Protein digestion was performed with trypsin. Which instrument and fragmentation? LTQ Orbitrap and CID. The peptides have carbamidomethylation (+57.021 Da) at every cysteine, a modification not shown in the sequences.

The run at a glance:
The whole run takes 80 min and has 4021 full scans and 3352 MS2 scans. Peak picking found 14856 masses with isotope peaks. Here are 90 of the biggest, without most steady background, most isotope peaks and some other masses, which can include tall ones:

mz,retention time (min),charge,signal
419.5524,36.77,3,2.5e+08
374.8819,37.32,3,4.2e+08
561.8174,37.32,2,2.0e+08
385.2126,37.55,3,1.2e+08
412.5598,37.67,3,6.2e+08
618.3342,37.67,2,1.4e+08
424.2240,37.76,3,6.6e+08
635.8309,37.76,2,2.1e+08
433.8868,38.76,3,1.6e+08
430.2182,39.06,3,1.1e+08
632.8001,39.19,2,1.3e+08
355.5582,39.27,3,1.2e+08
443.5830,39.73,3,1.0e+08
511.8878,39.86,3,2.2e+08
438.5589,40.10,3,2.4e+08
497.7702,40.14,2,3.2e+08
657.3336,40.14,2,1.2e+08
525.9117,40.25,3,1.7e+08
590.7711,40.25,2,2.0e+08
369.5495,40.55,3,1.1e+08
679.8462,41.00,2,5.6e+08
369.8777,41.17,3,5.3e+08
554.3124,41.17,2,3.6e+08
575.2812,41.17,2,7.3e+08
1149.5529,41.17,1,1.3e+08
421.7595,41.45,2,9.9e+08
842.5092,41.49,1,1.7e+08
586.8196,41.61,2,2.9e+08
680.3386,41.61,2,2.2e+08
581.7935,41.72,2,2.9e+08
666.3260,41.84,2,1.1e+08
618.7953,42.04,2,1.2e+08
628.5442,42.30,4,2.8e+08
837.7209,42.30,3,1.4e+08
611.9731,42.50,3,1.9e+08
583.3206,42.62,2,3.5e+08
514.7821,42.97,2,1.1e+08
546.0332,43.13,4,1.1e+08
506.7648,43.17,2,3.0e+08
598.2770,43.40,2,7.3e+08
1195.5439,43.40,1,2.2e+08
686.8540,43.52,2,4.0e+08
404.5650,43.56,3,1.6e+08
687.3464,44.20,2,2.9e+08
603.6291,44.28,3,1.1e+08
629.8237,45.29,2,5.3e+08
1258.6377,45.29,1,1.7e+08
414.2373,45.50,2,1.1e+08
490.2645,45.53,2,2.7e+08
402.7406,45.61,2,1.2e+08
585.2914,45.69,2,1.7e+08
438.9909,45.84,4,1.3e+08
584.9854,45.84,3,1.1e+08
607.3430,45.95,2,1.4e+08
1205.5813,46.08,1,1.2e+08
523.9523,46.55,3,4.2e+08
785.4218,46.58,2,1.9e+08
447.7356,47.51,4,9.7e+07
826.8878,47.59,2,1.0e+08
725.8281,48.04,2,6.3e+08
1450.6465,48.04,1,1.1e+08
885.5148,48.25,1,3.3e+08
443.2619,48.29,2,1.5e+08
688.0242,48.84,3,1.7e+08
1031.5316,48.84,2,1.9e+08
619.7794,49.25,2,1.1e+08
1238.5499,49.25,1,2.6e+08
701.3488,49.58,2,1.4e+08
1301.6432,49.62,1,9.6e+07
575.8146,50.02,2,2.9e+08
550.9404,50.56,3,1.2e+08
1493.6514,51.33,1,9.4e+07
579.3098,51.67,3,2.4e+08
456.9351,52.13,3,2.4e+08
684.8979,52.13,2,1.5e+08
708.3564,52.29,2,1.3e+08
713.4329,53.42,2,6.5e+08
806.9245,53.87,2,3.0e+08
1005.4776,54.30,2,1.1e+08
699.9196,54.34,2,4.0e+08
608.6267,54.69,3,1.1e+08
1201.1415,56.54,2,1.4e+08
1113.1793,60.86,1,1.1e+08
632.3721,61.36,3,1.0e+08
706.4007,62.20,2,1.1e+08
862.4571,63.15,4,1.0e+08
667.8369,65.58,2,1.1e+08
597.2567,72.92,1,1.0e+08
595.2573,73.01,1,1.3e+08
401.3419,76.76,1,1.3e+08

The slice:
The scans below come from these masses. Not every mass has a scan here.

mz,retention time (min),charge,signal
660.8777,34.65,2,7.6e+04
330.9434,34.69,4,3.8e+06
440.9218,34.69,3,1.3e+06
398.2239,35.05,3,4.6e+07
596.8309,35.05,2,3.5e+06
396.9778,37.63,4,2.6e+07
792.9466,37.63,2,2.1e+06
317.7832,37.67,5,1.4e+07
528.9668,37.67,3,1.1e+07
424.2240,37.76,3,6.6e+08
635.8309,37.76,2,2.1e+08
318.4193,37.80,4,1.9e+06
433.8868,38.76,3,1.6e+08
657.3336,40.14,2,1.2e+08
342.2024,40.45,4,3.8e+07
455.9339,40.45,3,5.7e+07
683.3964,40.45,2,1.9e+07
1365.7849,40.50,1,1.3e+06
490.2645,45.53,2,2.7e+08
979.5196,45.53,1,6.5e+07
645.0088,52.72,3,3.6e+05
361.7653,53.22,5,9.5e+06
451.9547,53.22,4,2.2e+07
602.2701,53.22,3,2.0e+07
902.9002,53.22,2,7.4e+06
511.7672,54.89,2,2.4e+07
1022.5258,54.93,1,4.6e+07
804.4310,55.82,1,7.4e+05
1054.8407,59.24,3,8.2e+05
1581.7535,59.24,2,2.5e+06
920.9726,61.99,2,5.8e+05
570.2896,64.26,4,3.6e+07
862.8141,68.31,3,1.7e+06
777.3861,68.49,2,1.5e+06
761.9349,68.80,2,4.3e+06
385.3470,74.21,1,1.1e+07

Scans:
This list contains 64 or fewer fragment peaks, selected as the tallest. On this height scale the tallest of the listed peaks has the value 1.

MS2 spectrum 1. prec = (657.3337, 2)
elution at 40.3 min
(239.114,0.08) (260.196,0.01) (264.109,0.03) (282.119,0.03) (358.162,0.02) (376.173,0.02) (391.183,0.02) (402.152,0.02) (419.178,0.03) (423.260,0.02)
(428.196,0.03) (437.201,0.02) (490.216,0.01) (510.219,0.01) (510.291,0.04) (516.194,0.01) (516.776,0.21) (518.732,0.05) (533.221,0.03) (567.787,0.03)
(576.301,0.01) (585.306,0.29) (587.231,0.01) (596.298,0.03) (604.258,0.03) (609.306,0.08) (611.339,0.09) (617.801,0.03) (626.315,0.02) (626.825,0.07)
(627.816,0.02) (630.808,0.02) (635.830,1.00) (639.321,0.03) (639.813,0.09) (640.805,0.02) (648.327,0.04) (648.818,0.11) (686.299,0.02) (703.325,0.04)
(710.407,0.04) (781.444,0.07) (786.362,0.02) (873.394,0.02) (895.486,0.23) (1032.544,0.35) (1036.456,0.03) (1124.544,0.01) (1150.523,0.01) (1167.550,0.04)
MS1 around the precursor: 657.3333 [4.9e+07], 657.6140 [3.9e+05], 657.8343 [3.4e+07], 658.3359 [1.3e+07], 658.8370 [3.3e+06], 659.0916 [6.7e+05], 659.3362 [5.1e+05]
Proposed sequence: (+43.01)-THHNAVTSYLK (confidence 70%); alternatively other (confidence 30%)
Assignments:
y2 260.196
b2-H2O 264.109
b2 282.119
a3 391.183
b3 419.178
y3 423.260
b8-H2O++ 437.201
y4 510.291
b4-NH3 516.194
y9++ 516.776
b9-H2O++ 518.732
b4 533.221
y10-H2O++ 576.301
y10++ 585.306
b5-NH3 587.231
b5 604.258
y5 611.339
prec-H2O++ 648.327
prec-NH3++ 648.818
b6-NH3 686.299
b6 703.325
y6 710.407
y7 781.444
b7-H2O 786.362
b8-H2O 873.394
y8 895.486
y9 1032.544
b9-H2O 1036.456
b10-NH3 1150.523
b10 1167.550

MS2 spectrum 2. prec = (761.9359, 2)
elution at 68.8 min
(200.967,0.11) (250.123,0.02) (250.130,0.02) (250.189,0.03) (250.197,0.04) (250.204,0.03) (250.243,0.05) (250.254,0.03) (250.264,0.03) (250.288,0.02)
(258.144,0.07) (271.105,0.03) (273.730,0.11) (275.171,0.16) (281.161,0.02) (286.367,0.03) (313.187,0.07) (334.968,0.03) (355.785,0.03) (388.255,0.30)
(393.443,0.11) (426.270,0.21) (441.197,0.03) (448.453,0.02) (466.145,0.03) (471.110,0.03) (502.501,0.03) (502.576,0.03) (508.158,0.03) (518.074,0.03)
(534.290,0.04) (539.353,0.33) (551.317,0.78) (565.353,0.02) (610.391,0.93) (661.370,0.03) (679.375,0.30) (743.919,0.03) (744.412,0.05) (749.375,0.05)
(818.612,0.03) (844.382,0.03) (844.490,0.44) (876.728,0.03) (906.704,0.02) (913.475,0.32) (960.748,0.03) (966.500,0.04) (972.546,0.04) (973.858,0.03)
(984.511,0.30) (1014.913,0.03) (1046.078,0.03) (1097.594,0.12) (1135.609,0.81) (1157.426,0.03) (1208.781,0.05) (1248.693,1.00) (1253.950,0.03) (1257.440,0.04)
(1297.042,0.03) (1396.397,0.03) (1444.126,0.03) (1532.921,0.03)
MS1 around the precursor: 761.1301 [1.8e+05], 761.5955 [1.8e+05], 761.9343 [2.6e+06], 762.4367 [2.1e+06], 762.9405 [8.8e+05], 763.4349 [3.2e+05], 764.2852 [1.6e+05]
Proposed sequence: (+43.01)-GLVLIAFSQYLQK (confidence 90%)
Assignments:
y2-NH3 258.144
y2 275.171
b3 313.187
y3 388.255
b4 426.270
y4-NH3 534.290
b5 539.353
y4 551.317
b6 610.391
y5 679.375
y6-NH3 749.375
b8 844.490
y7 913.475
y8-H2O 966.500
b9 972.546
y8 984.511
y9 1097.594
b10 1135.609
b11 1248.693

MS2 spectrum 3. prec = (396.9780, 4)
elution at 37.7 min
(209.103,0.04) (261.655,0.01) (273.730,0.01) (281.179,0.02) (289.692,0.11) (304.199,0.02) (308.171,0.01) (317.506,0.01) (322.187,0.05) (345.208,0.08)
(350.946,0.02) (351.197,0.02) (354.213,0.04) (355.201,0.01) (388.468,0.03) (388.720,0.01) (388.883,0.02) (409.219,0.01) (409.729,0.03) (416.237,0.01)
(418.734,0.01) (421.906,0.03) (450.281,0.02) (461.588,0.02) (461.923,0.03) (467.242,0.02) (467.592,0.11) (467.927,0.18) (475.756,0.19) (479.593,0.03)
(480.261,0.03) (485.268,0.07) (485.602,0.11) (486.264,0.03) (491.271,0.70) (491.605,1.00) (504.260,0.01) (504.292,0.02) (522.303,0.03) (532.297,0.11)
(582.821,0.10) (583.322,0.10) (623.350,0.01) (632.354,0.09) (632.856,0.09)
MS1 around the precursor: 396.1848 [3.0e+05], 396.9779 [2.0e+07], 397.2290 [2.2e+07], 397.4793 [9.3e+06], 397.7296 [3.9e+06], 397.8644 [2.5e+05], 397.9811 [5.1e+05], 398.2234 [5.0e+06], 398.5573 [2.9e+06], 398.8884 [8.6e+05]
Proposed sequence: IAHVTLNEEKKFR (confidence 99%)
Assignments:
int(AH) 209.103
b5++ 261.655
y4-NH3++ 281.179
y4++ 289.692
int(AHV) 308.171
y7+++ 317.506
b3 322.187
y5-H2O++ 345.208
y11++++ 350.946
y11++++ isotope 351.197
y5++ 354.213
y8+++ 355.201
y9+++ 388.883
int(AHVT) 409.219
y6-H2O++ 409.729
y6++ 418.734
b11+++ 421.906
y3 450.281
y7-NH3++ 467.242
y11+++ 467.592
y11+++ isotope 467.927
y7++ 475.756
y12+++ 491.271
y12+++ isotope 491.605
b9++ 504.260
b5-H2O 504.292
b5 522.303
y8++ 532.297
y9++ 582.821
y9++ isotope 583.322
b11-H2O++ 623.350
b11++ 632.354
b11++ isotope 632.856

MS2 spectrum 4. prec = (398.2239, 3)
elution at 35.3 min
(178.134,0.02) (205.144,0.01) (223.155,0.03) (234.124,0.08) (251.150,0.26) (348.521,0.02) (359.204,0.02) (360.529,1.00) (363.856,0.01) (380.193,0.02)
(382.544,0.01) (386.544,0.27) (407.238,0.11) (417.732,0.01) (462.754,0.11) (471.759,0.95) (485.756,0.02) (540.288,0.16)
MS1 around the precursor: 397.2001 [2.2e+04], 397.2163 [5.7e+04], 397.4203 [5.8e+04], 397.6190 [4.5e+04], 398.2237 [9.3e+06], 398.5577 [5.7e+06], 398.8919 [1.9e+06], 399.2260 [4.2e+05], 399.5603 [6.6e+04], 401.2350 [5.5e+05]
Proposed sequence: LHENIARPSR (confidence 90%)
Assignments:
a2 223.155
b2 251.150
y3 359.204
y9+++ 360.529
b3 380.193
y7++ 407.238
b7++ 417.732
y8-H2O++ 462.754
y8++ 471.759
y9++ 540.288

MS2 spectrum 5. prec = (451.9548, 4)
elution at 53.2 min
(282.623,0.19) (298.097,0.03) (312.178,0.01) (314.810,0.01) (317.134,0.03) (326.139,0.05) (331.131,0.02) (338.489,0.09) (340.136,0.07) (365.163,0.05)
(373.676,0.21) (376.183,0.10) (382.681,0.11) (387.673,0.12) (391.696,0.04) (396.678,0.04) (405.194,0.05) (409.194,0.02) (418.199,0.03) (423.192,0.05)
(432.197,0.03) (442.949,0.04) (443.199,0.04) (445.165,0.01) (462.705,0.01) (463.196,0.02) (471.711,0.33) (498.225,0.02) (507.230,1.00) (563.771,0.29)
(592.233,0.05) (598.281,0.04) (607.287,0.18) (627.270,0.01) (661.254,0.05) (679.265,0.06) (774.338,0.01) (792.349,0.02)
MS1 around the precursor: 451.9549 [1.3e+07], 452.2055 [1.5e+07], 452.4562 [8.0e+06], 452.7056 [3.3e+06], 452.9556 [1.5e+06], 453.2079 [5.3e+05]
Proposed sequence: CHFFSLACWFHHR (confidence 99%)
Assignments:
b2 298.097
y2 312.178
y6+++ 314.810
b5-H2O++ 331.131
y7+++ 338.489
b5++ 340.136
y8+++ 376.183
b6-H2O++ 387.673
y5++ 391.696
b6++ 396.678
y9+++ 405.194
b7-H2O++ 423.192
b7++ 432.197
b3 445.165
y6-NH3++ 463.196
y6++ 471.711
y7++ 507.230
y8++ 563.771
b4 592.233
y9-H2O++ 598.281
y9++ 607.287
b5-H2O 661.254
b5 679.265
b6-H2O 774.338
b6 792.349

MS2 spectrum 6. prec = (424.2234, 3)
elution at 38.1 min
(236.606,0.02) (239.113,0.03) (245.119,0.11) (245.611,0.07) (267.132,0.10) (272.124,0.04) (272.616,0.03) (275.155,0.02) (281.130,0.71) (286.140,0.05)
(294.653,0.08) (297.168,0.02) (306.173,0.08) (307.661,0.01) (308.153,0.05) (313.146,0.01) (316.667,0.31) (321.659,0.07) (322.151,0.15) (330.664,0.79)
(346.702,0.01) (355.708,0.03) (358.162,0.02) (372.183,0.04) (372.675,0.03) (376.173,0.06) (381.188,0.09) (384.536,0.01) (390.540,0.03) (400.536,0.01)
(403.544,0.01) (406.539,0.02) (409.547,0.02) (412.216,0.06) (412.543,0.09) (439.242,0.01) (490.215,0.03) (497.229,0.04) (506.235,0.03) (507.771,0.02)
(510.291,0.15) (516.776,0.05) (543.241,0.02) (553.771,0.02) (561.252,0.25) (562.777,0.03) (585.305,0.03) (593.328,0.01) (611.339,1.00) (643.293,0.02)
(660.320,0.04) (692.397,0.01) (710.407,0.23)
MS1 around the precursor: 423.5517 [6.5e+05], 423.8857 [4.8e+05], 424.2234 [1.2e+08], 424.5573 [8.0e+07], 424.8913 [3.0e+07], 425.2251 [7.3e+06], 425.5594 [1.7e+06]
Proposed sequence: THHNAVTSYLK (confidence 99%)
Assignments:
b4-H2O++ 236.606
b2 239.113
b4++ 245.611
b5-H2O++ 272.124
b5-NH3++ 272.616
b5++ 281.130
y5-H2O++ 297.168
y5++ 306.173
b6-H2O++ 321.659
b6-NH3++ 322.151
b6++ 330.664
y6-H2O++ 346.702
y6++ 355.708
b3-H2O 358.162
b7-H2O++ 372.183
b7-NH3++ 372.675
b3 376.173
b7++ 381.188
y10+++ 390.540
y8-H2O++ 439.242
b4 490.215
b9-H2O++ 497.229
b9++ 506.235
y9-H2O++ 507.771
y4 510.291
y9++ 516.776
b5-H2O 543.241
b10-H2O++ 553.771
b5 561.252
b10++ 562.777
y10++ 585.305
y5-H2O 593.328
y5 611.339
b6-NH3 643.293
b6 660.320
y6-H2O 692.397
y6 710.407

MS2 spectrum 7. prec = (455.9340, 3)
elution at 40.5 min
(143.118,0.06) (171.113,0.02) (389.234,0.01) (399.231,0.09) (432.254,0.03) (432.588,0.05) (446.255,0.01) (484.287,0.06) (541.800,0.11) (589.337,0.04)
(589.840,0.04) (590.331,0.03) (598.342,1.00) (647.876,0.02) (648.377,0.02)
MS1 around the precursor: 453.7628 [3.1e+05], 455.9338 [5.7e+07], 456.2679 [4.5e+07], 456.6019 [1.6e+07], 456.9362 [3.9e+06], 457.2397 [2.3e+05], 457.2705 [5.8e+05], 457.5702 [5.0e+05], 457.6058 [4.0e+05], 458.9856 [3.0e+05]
Proposed sequence: AVLDKLHNLNTK (confidence 99%)
Assignments:
a2 143.118
b2 171.113
b7++ 389.234
y10+++ 399.231
y11+++ 432.254
y11+++ isotope 432.588
b8++ 446.255
y8++ 484.287
y9++ 541.800
y10++ 598.342
y11++ 647.876
y11++ isotope 648.377

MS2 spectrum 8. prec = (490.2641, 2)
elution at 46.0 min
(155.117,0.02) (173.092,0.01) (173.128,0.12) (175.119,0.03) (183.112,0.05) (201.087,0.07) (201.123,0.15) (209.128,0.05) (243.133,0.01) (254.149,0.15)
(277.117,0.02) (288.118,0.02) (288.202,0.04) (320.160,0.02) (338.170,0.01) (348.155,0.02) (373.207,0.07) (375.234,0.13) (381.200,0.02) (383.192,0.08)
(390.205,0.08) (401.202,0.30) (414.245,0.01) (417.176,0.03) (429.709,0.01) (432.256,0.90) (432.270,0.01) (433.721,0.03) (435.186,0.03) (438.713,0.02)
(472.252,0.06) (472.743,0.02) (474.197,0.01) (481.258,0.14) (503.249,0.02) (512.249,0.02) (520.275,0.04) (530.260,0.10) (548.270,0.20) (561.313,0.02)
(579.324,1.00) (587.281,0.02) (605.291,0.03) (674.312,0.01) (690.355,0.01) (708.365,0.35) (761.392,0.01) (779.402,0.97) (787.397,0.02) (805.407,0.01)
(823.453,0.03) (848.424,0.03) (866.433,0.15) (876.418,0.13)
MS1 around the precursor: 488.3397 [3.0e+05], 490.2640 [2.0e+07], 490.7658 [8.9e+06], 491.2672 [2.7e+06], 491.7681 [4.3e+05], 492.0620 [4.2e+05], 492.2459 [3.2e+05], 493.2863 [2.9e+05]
Proposed sequence: LSAEFGSLR (confidence 99%)
Assignments:
int(AE-CO) 173.092
a2 173.128
y1 175.119
b2-H2O 183.112
int(AE) 201.087
b2 201.123
b3-H2O 254.149
int(EF) 277.117
int(SAE) 288.118
y2 288.202
int(AEF) 348.155
a4 373.207
y3 375.234
y7-H2O++ 381.200
b4-H2O 383.192
y7++ 390.205
b4 401.202
y4-H2O 414.245
y4 432.256
y8++ 433.721
int(SAEF) 435.186
prec-H2O++ 481.258
a5 520.275
b5-H2O 530.260
b5 548.270
y5-H2O 561.313
y5 579.324
b6-H2O 587.281
b6 605.291
b7-H2O 674.312
y6-H2O 690.355
y6 708.365
y7-H2O 761.392
y7 779.402
b8-H2O 787.397
b8 805.407
y8-H2O 848.424
y8 866.433

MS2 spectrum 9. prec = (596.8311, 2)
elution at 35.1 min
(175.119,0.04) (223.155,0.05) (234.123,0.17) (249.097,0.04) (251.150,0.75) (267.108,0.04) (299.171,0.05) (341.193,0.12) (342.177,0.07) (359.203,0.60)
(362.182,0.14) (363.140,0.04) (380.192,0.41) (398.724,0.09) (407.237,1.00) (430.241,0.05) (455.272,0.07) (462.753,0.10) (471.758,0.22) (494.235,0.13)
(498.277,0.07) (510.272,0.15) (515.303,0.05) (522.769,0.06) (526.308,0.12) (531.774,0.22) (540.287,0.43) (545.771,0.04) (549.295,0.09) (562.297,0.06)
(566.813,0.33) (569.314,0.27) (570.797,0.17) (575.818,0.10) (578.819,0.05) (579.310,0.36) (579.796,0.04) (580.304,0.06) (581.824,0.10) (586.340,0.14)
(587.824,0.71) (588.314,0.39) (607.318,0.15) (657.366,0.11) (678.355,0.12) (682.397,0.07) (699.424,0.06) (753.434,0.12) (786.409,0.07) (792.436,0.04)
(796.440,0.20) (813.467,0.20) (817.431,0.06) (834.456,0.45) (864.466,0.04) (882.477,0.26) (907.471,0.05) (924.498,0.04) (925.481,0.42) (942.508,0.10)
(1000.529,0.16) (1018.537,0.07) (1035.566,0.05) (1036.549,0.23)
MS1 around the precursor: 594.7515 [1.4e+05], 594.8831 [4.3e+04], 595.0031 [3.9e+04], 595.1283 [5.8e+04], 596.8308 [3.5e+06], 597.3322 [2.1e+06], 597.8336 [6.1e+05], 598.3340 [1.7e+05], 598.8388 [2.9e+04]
The same neutral mass as scan 4, in a different charge state and at about the same time. Shared peaks include that scan's b2, b3, y3, y7++, y8++ and y9++.
Proposed sequence: LHENIARPSR (confidence 99%)
Assignments:
y1 175.119
a2 223.155
int(HE-H2O) 249.097
b2 251.150
int(HE) 267.108
int(NIA) 299.171
y3-H2O 341.193
y3-NH3 342.177
y3 359.203
b3-H2O 362.182
b3 380.192
y7-NH3++ 398.724
y7++ 407.237
int(NIAR) 455.272
y8-H2O++ 462.753
y8++ 471.758
b4 494.235
y4-NH3 498.277
y4 515.303
y9-NH3++ 531.774
y9++ 540.287
y5-NH3 569.314
y5 586.340
prec-H2O++ 587.824
prec-NH3++ 588.314
b5 607.318
b6 678.355
y6-NH3 682.397
y6 699.424
y7-NH3 796.440
y7 813.467
b7-NH3 817.431
b7 834.456
y8-H2O 924.498
y8-NH3 925.481
y8 942.508
b9-H2O 1000.529
b9 1018.537

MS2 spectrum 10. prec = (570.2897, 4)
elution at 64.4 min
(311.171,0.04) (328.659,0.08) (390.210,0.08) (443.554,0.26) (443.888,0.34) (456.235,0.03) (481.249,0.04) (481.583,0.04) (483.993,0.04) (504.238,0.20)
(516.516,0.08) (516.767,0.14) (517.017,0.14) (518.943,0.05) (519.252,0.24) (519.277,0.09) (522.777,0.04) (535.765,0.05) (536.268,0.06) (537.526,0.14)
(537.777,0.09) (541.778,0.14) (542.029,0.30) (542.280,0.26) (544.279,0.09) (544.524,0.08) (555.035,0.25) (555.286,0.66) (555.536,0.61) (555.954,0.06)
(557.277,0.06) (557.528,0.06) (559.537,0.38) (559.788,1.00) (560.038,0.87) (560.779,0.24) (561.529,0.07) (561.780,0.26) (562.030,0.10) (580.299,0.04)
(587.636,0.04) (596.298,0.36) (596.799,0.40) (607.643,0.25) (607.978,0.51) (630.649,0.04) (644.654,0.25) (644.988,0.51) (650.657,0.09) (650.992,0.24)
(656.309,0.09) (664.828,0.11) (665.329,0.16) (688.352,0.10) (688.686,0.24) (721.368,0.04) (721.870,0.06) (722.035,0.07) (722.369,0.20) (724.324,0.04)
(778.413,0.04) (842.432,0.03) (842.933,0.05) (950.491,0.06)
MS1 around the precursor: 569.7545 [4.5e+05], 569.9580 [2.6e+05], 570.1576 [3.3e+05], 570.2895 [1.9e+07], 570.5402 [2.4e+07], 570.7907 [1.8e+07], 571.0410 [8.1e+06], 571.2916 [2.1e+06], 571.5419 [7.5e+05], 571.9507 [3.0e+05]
Proposed sequence: unknown

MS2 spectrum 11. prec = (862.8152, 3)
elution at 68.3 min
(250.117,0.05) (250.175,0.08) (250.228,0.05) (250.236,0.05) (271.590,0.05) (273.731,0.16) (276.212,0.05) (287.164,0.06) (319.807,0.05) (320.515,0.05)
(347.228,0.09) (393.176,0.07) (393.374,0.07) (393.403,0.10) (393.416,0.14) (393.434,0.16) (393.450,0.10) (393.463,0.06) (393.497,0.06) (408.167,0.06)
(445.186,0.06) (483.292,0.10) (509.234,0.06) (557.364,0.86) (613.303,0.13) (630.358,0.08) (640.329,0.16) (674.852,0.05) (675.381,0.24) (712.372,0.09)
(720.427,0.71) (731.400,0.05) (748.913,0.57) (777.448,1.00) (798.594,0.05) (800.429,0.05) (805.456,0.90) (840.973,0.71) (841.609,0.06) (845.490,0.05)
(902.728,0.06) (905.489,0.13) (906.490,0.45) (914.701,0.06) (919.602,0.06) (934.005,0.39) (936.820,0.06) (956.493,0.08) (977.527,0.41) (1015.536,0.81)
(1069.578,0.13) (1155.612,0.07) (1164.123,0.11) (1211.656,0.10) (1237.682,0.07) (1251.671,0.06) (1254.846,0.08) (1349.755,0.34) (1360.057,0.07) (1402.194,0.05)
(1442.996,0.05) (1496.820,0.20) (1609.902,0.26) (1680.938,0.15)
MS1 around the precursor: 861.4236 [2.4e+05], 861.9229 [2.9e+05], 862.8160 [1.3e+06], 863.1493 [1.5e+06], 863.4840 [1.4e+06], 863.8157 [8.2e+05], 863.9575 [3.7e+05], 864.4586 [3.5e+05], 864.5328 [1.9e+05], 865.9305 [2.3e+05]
Proposed sequence: no peptide assigned

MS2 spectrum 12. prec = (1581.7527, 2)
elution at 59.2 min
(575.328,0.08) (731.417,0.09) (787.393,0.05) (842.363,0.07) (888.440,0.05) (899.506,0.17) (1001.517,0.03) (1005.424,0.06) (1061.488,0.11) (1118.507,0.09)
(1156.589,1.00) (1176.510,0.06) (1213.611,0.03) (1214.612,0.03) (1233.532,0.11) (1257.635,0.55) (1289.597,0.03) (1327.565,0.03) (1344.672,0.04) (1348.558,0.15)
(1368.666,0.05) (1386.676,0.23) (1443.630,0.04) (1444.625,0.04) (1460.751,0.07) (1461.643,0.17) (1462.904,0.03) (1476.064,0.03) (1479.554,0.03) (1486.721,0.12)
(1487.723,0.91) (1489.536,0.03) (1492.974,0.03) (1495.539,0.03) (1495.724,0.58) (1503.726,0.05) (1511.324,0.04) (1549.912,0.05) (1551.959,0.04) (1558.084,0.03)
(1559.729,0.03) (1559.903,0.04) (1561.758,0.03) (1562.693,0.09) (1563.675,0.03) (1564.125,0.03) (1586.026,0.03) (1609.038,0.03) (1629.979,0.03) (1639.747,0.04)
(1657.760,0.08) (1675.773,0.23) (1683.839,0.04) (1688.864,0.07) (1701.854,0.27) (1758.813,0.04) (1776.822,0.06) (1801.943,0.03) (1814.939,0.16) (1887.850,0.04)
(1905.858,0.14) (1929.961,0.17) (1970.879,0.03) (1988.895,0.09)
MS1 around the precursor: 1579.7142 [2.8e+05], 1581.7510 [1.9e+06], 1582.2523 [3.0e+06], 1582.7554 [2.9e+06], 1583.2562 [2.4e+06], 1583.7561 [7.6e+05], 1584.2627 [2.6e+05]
Proposed sequence: GDPGNSSGGIYLDDITLTETPCPAGVWTIR (confidence 99%)
Assignments:
y4 575.328
y6 731.417
b10 842.363
y8 899.506
b11 1005.424
b12 1118.507
y10 1156.589
b13 1233.532
y11 1257.635
b14 1348.558
y12-H2O 1368.666
y12 1386.676
b15-H2O 1443.630
b15-NH3 1444.625
b15 1461.643
y28-H2O++ 1486.721
y13 1487.723
y28++ 1495.724
b16 1562.693
b17-H2O 1657.760
b17 1675.773
y15-H2O 1683.839
y15 1701.854
b18-H2O 1758.813
b18 1776.822
y16 1814.939
b19-H2O 1887.850
b19 1905.858
y17 1929.961
b20-H2O 1988.895

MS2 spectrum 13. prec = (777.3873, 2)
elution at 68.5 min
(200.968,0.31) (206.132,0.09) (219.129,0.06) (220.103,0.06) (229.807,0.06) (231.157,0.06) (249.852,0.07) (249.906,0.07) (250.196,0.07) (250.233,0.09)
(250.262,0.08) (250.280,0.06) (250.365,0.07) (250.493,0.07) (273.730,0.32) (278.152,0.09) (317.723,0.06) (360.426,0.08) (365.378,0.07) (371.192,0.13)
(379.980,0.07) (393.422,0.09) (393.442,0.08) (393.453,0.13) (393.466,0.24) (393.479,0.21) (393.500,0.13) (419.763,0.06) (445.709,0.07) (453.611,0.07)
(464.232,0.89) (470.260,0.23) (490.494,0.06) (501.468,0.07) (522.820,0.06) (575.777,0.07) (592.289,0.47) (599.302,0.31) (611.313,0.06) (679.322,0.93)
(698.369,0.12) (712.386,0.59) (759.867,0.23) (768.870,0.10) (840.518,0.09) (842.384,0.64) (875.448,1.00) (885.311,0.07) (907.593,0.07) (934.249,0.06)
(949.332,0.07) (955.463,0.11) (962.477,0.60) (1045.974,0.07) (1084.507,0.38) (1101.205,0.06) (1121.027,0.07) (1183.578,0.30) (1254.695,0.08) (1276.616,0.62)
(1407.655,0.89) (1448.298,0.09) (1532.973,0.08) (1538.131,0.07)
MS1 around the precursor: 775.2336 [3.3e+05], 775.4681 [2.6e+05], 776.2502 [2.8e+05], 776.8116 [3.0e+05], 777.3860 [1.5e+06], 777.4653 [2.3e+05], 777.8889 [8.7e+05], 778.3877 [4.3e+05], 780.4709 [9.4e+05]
Proposed sequence: (+43.01)-DLVVELYSQWMK (confidence 85%); alternatively other (confidence 15%)
Assignments:
y2 278.152
b3 371.192
y3 464.232
b4 470.260
y4 592.289
b5 599.302
y5 679.322
y11++ 698.369
b6 712.386
prec-NH3++ 768.870
y6 842.384
b7 875.448
y7 955.463
b8 962.477
y8 1084.507
y9 1183.578
b10 1276.616
b11 1407.655

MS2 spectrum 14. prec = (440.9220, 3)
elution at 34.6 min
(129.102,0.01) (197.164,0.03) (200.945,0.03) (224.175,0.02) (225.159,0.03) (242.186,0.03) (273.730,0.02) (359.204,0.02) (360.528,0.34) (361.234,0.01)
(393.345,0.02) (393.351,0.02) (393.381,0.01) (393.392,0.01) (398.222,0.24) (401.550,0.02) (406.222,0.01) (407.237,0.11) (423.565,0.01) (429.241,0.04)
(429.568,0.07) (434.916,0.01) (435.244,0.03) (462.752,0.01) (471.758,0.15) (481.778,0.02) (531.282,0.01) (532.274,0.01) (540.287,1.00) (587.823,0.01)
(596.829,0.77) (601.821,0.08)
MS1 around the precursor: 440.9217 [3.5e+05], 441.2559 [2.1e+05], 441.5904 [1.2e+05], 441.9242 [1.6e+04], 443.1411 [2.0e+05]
Compared with scan 4, this peptide measures about 128.09 Da heavier. Shared peaks include scan 4's y3, y7++, y8++, y9++ and y9+++. Moved by the same mass, divided by the ion's charge: that scan's b7++ to 481.778 (b8++ here).
Proposed sequence: KLHENIARPSR (confidence 99%)
Assignments:
b2-H2O 224.175
b2-NH3 225.159
b2 242.186
y3 359.204
y9+++ 360.528
b3-H2O 361.234
y10+++ 398.222
y7++ 407.237
prec-H2O+++ 434.916
prec-NH3+++ 435.244
y8-H2O++ 462.752
y8++ 471.758
b8++ 481.778
y9-H2O++ 531.282
y9++ 540.287
y10-H2O++ 587.823
y10++ 596.829

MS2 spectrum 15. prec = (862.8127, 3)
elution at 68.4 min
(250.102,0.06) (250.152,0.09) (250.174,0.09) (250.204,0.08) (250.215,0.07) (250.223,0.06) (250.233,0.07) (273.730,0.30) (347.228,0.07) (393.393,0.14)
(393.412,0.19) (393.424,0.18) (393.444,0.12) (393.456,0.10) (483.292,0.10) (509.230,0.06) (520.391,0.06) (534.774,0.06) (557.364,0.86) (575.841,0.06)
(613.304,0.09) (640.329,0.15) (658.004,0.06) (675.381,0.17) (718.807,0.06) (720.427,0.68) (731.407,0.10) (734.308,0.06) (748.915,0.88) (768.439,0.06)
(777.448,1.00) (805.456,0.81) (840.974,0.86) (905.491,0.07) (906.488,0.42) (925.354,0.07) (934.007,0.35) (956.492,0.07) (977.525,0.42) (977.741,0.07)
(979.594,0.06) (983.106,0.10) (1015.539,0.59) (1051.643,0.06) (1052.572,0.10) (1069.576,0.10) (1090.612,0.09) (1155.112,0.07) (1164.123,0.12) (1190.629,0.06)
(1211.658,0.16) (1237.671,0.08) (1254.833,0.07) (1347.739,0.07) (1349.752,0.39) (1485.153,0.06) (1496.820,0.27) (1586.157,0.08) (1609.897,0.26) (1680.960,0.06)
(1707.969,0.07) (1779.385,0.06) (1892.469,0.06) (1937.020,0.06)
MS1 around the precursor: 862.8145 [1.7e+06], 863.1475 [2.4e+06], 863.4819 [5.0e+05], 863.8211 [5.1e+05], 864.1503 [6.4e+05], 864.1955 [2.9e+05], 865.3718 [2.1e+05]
Proposed sequence: no peptide assigned

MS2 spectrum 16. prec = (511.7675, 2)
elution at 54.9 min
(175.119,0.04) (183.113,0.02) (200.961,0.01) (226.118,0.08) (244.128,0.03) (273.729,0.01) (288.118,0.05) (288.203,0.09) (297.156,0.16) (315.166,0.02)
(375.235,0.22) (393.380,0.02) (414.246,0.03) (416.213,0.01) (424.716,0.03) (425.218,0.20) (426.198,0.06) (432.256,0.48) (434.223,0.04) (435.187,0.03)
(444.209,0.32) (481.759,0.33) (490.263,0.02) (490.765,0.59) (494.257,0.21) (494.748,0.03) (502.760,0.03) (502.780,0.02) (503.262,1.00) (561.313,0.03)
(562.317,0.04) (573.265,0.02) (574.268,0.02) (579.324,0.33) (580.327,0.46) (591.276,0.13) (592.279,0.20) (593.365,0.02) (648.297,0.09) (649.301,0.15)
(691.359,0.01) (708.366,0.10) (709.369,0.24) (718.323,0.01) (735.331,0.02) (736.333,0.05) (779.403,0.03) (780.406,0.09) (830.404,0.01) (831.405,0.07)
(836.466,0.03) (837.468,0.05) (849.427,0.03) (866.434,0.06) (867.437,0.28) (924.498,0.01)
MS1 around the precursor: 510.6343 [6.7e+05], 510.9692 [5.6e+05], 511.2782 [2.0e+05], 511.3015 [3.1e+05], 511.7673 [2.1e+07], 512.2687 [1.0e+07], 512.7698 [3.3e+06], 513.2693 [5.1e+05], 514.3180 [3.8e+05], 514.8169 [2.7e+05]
Compared with scan 8, this peptide measures about 43.01 Da heavier. The peaks in common include that scan's y1, y2, y3, y4, y5, y6, y7 and y8. Moved by the same mass: that scan's b2 to 244.128, b4 to 444.209, b5 to 591.276, b6 to 648.297.
Proposed sequence: (+43.01)-LSAEFGSLR (confidence 90%)
Assignments:
y1 175.119
b2-H2O 226.118
b2 244.128
int(SAE) 288.118
y2 288.203
b3-H2O 297.156
b3 315.166
y3 375.235
y4-H2O 414.246
a4 416.213
y8-H2O++ 424.716
b4-H2O 426.198
y4 432.256
int(SAEF) 435.187
b4 444.209
prec-H2O++ 502.760
y5-H2O 561.313
b5-H2O 573.265
y5 579.324
b5 591.276
b6 648.297
y6 708.366
b7 735.331
y7 779.403
b8-H2O 830.404
y8 866.434

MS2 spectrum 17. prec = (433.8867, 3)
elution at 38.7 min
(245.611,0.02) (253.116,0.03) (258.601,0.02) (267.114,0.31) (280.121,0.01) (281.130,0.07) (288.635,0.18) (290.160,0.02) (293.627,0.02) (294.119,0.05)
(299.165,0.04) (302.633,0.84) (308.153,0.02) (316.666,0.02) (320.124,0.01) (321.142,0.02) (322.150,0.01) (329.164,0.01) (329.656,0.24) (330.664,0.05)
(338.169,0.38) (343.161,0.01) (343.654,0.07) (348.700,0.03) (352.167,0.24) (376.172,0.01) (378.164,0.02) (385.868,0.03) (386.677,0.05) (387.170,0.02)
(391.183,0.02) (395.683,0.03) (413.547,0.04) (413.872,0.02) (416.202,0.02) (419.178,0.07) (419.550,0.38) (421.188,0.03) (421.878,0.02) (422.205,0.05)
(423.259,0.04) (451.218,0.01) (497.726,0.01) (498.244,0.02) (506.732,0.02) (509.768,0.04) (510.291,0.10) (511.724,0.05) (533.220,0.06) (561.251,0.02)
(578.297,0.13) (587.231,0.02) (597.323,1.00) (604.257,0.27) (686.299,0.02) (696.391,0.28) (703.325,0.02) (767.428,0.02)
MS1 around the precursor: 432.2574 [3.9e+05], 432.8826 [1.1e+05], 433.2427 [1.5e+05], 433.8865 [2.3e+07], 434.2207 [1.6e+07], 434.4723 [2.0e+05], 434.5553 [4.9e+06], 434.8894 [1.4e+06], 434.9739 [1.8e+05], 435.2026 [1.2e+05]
Proposed sequence: not identified

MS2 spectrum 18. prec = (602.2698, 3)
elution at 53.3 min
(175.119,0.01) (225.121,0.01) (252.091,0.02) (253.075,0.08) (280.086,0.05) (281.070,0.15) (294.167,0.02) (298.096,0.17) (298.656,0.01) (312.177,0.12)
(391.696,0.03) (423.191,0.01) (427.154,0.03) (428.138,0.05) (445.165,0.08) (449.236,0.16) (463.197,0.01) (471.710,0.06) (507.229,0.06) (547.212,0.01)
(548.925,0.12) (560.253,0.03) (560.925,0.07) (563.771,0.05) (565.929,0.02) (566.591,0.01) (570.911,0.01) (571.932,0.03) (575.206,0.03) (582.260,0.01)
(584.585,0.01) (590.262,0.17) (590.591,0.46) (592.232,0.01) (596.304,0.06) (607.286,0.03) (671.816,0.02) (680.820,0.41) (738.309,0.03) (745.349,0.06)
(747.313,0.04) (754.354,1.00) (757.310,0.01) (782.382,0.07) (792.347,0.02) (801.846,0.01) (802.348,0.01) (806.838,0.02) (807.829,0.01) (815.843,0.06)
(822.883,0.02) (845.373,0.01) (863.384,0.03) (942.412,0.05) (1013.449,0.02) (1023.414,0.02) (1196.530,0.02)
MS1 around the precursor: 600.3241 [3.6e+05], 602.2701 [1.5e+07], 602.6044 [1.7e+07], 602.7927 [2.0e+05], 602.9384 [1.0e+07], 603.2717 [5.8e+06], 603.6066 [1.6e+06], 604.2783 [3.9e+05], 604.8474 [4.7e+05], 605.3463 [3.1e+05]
Same neutral mass as scan 5, in a different charge state and at about the same time. The peaks in common include scan 5's b4, b6, y2, y5++, y6++, y7++, y8++ and y9++.
Proposed sequence: CHFFSLACWFHHR (confidence 99%)
Assignments:
y1 175.119
y3++ 225.121
b2-H2O 280.086
y2-H2O 294.167
b2 298.096
y4++ 298.656
y2 312.177
y5++ 391.696
b7-H2O++ 423.191
b3-H2O 427.154
b3 445.165
y3 449.236
y6-NH3++ 463.197
y6++ 471.710
y7++ 507.229
y12+++ 548.925
y8++ 563.771
b4 592.232
y4 596.304
y9++ 607.286
y10-H2O++ 671.816
y10++ 680.820
b11-H2O++ 738.309
y11-H2O++ 745.349
b11++ 747.313
y11++ 754.354
y5 782.382
b6 792.347
b12-H2O++ 806.838
b12++ 815.843
y12++ 822.883
b7-H2O 845.373
b7 863.384
y6 942.412
y7 1013.449
b8 1023.414
y9-NH3 1196.530

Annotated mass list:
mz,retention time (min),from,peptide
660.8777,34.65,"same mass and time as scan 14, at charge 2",KLHENIARPSR
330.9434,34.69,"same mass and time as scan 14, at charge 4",KLHENIARPSR
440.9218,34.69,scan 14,KLHENIARPSR
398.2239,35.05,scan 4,LHENIARPSR
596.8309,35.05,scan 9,LHENIARPSR
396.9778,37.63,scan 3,IAHVTLNEEKKFR
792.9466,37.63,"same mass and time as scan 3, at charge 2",IAHVTLNEEKKFR
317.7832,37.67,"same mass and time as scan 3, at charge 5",IAHVTLNEEKKFR
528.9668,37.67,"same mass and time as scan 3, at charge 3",IAHVTLNEEKKFR
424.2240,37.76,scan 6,THHNAVTSYLK
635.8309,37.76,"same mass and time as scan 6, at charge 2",THHNAVTSYLK
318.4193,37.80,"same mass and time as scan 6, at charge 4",THHNAVTSYLK
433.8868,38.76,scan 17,unknown
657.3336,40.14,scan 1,(+43.01)-THHNAVTSYLK (uncertain)
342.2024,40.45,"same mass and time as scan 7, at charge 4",AVLDKLHNLNTK
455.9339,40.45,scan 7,AVLDKLHNLNTK
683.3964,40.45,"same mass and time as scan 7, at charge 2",AVLDKLHNLNTK
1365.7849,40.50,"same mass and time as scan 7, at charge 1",AVLDKLHNLNTK
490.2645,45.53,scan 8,LSAEFGSLR
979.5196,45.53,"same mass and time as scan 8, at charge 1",LSAEFGSLR
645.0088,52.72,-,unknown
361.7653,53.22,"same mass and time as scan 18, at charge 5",CHFFSLACWFHHR
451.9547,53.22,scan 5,CHFFSLACWFHHR
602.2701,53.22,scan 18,CHFFSLACWFHHR
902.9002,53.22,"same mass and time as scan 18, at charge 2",CHFFSLACWFHHR
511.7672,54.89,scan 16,(+43.01)-LSAEFGSLR
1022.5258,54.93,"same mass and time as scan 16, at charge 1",(+43.01)-LSAEFGSLR
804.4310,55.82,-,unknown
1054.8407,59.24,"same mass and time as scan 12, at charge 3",GDPGNSSGGIYLDDITLTETPCPAGVWTIR
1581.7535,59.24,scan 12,GDPGNSSGGIYLDDITLTETPCPAGVWTIR
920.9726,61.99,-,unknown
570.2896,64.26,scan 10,unknown
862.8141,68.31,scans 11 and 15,unknown
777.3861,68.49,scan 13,(+43.01)-DLVVELYSQWMK
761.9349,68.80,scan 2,(+43.01)-GLVLIAFSQYLQK
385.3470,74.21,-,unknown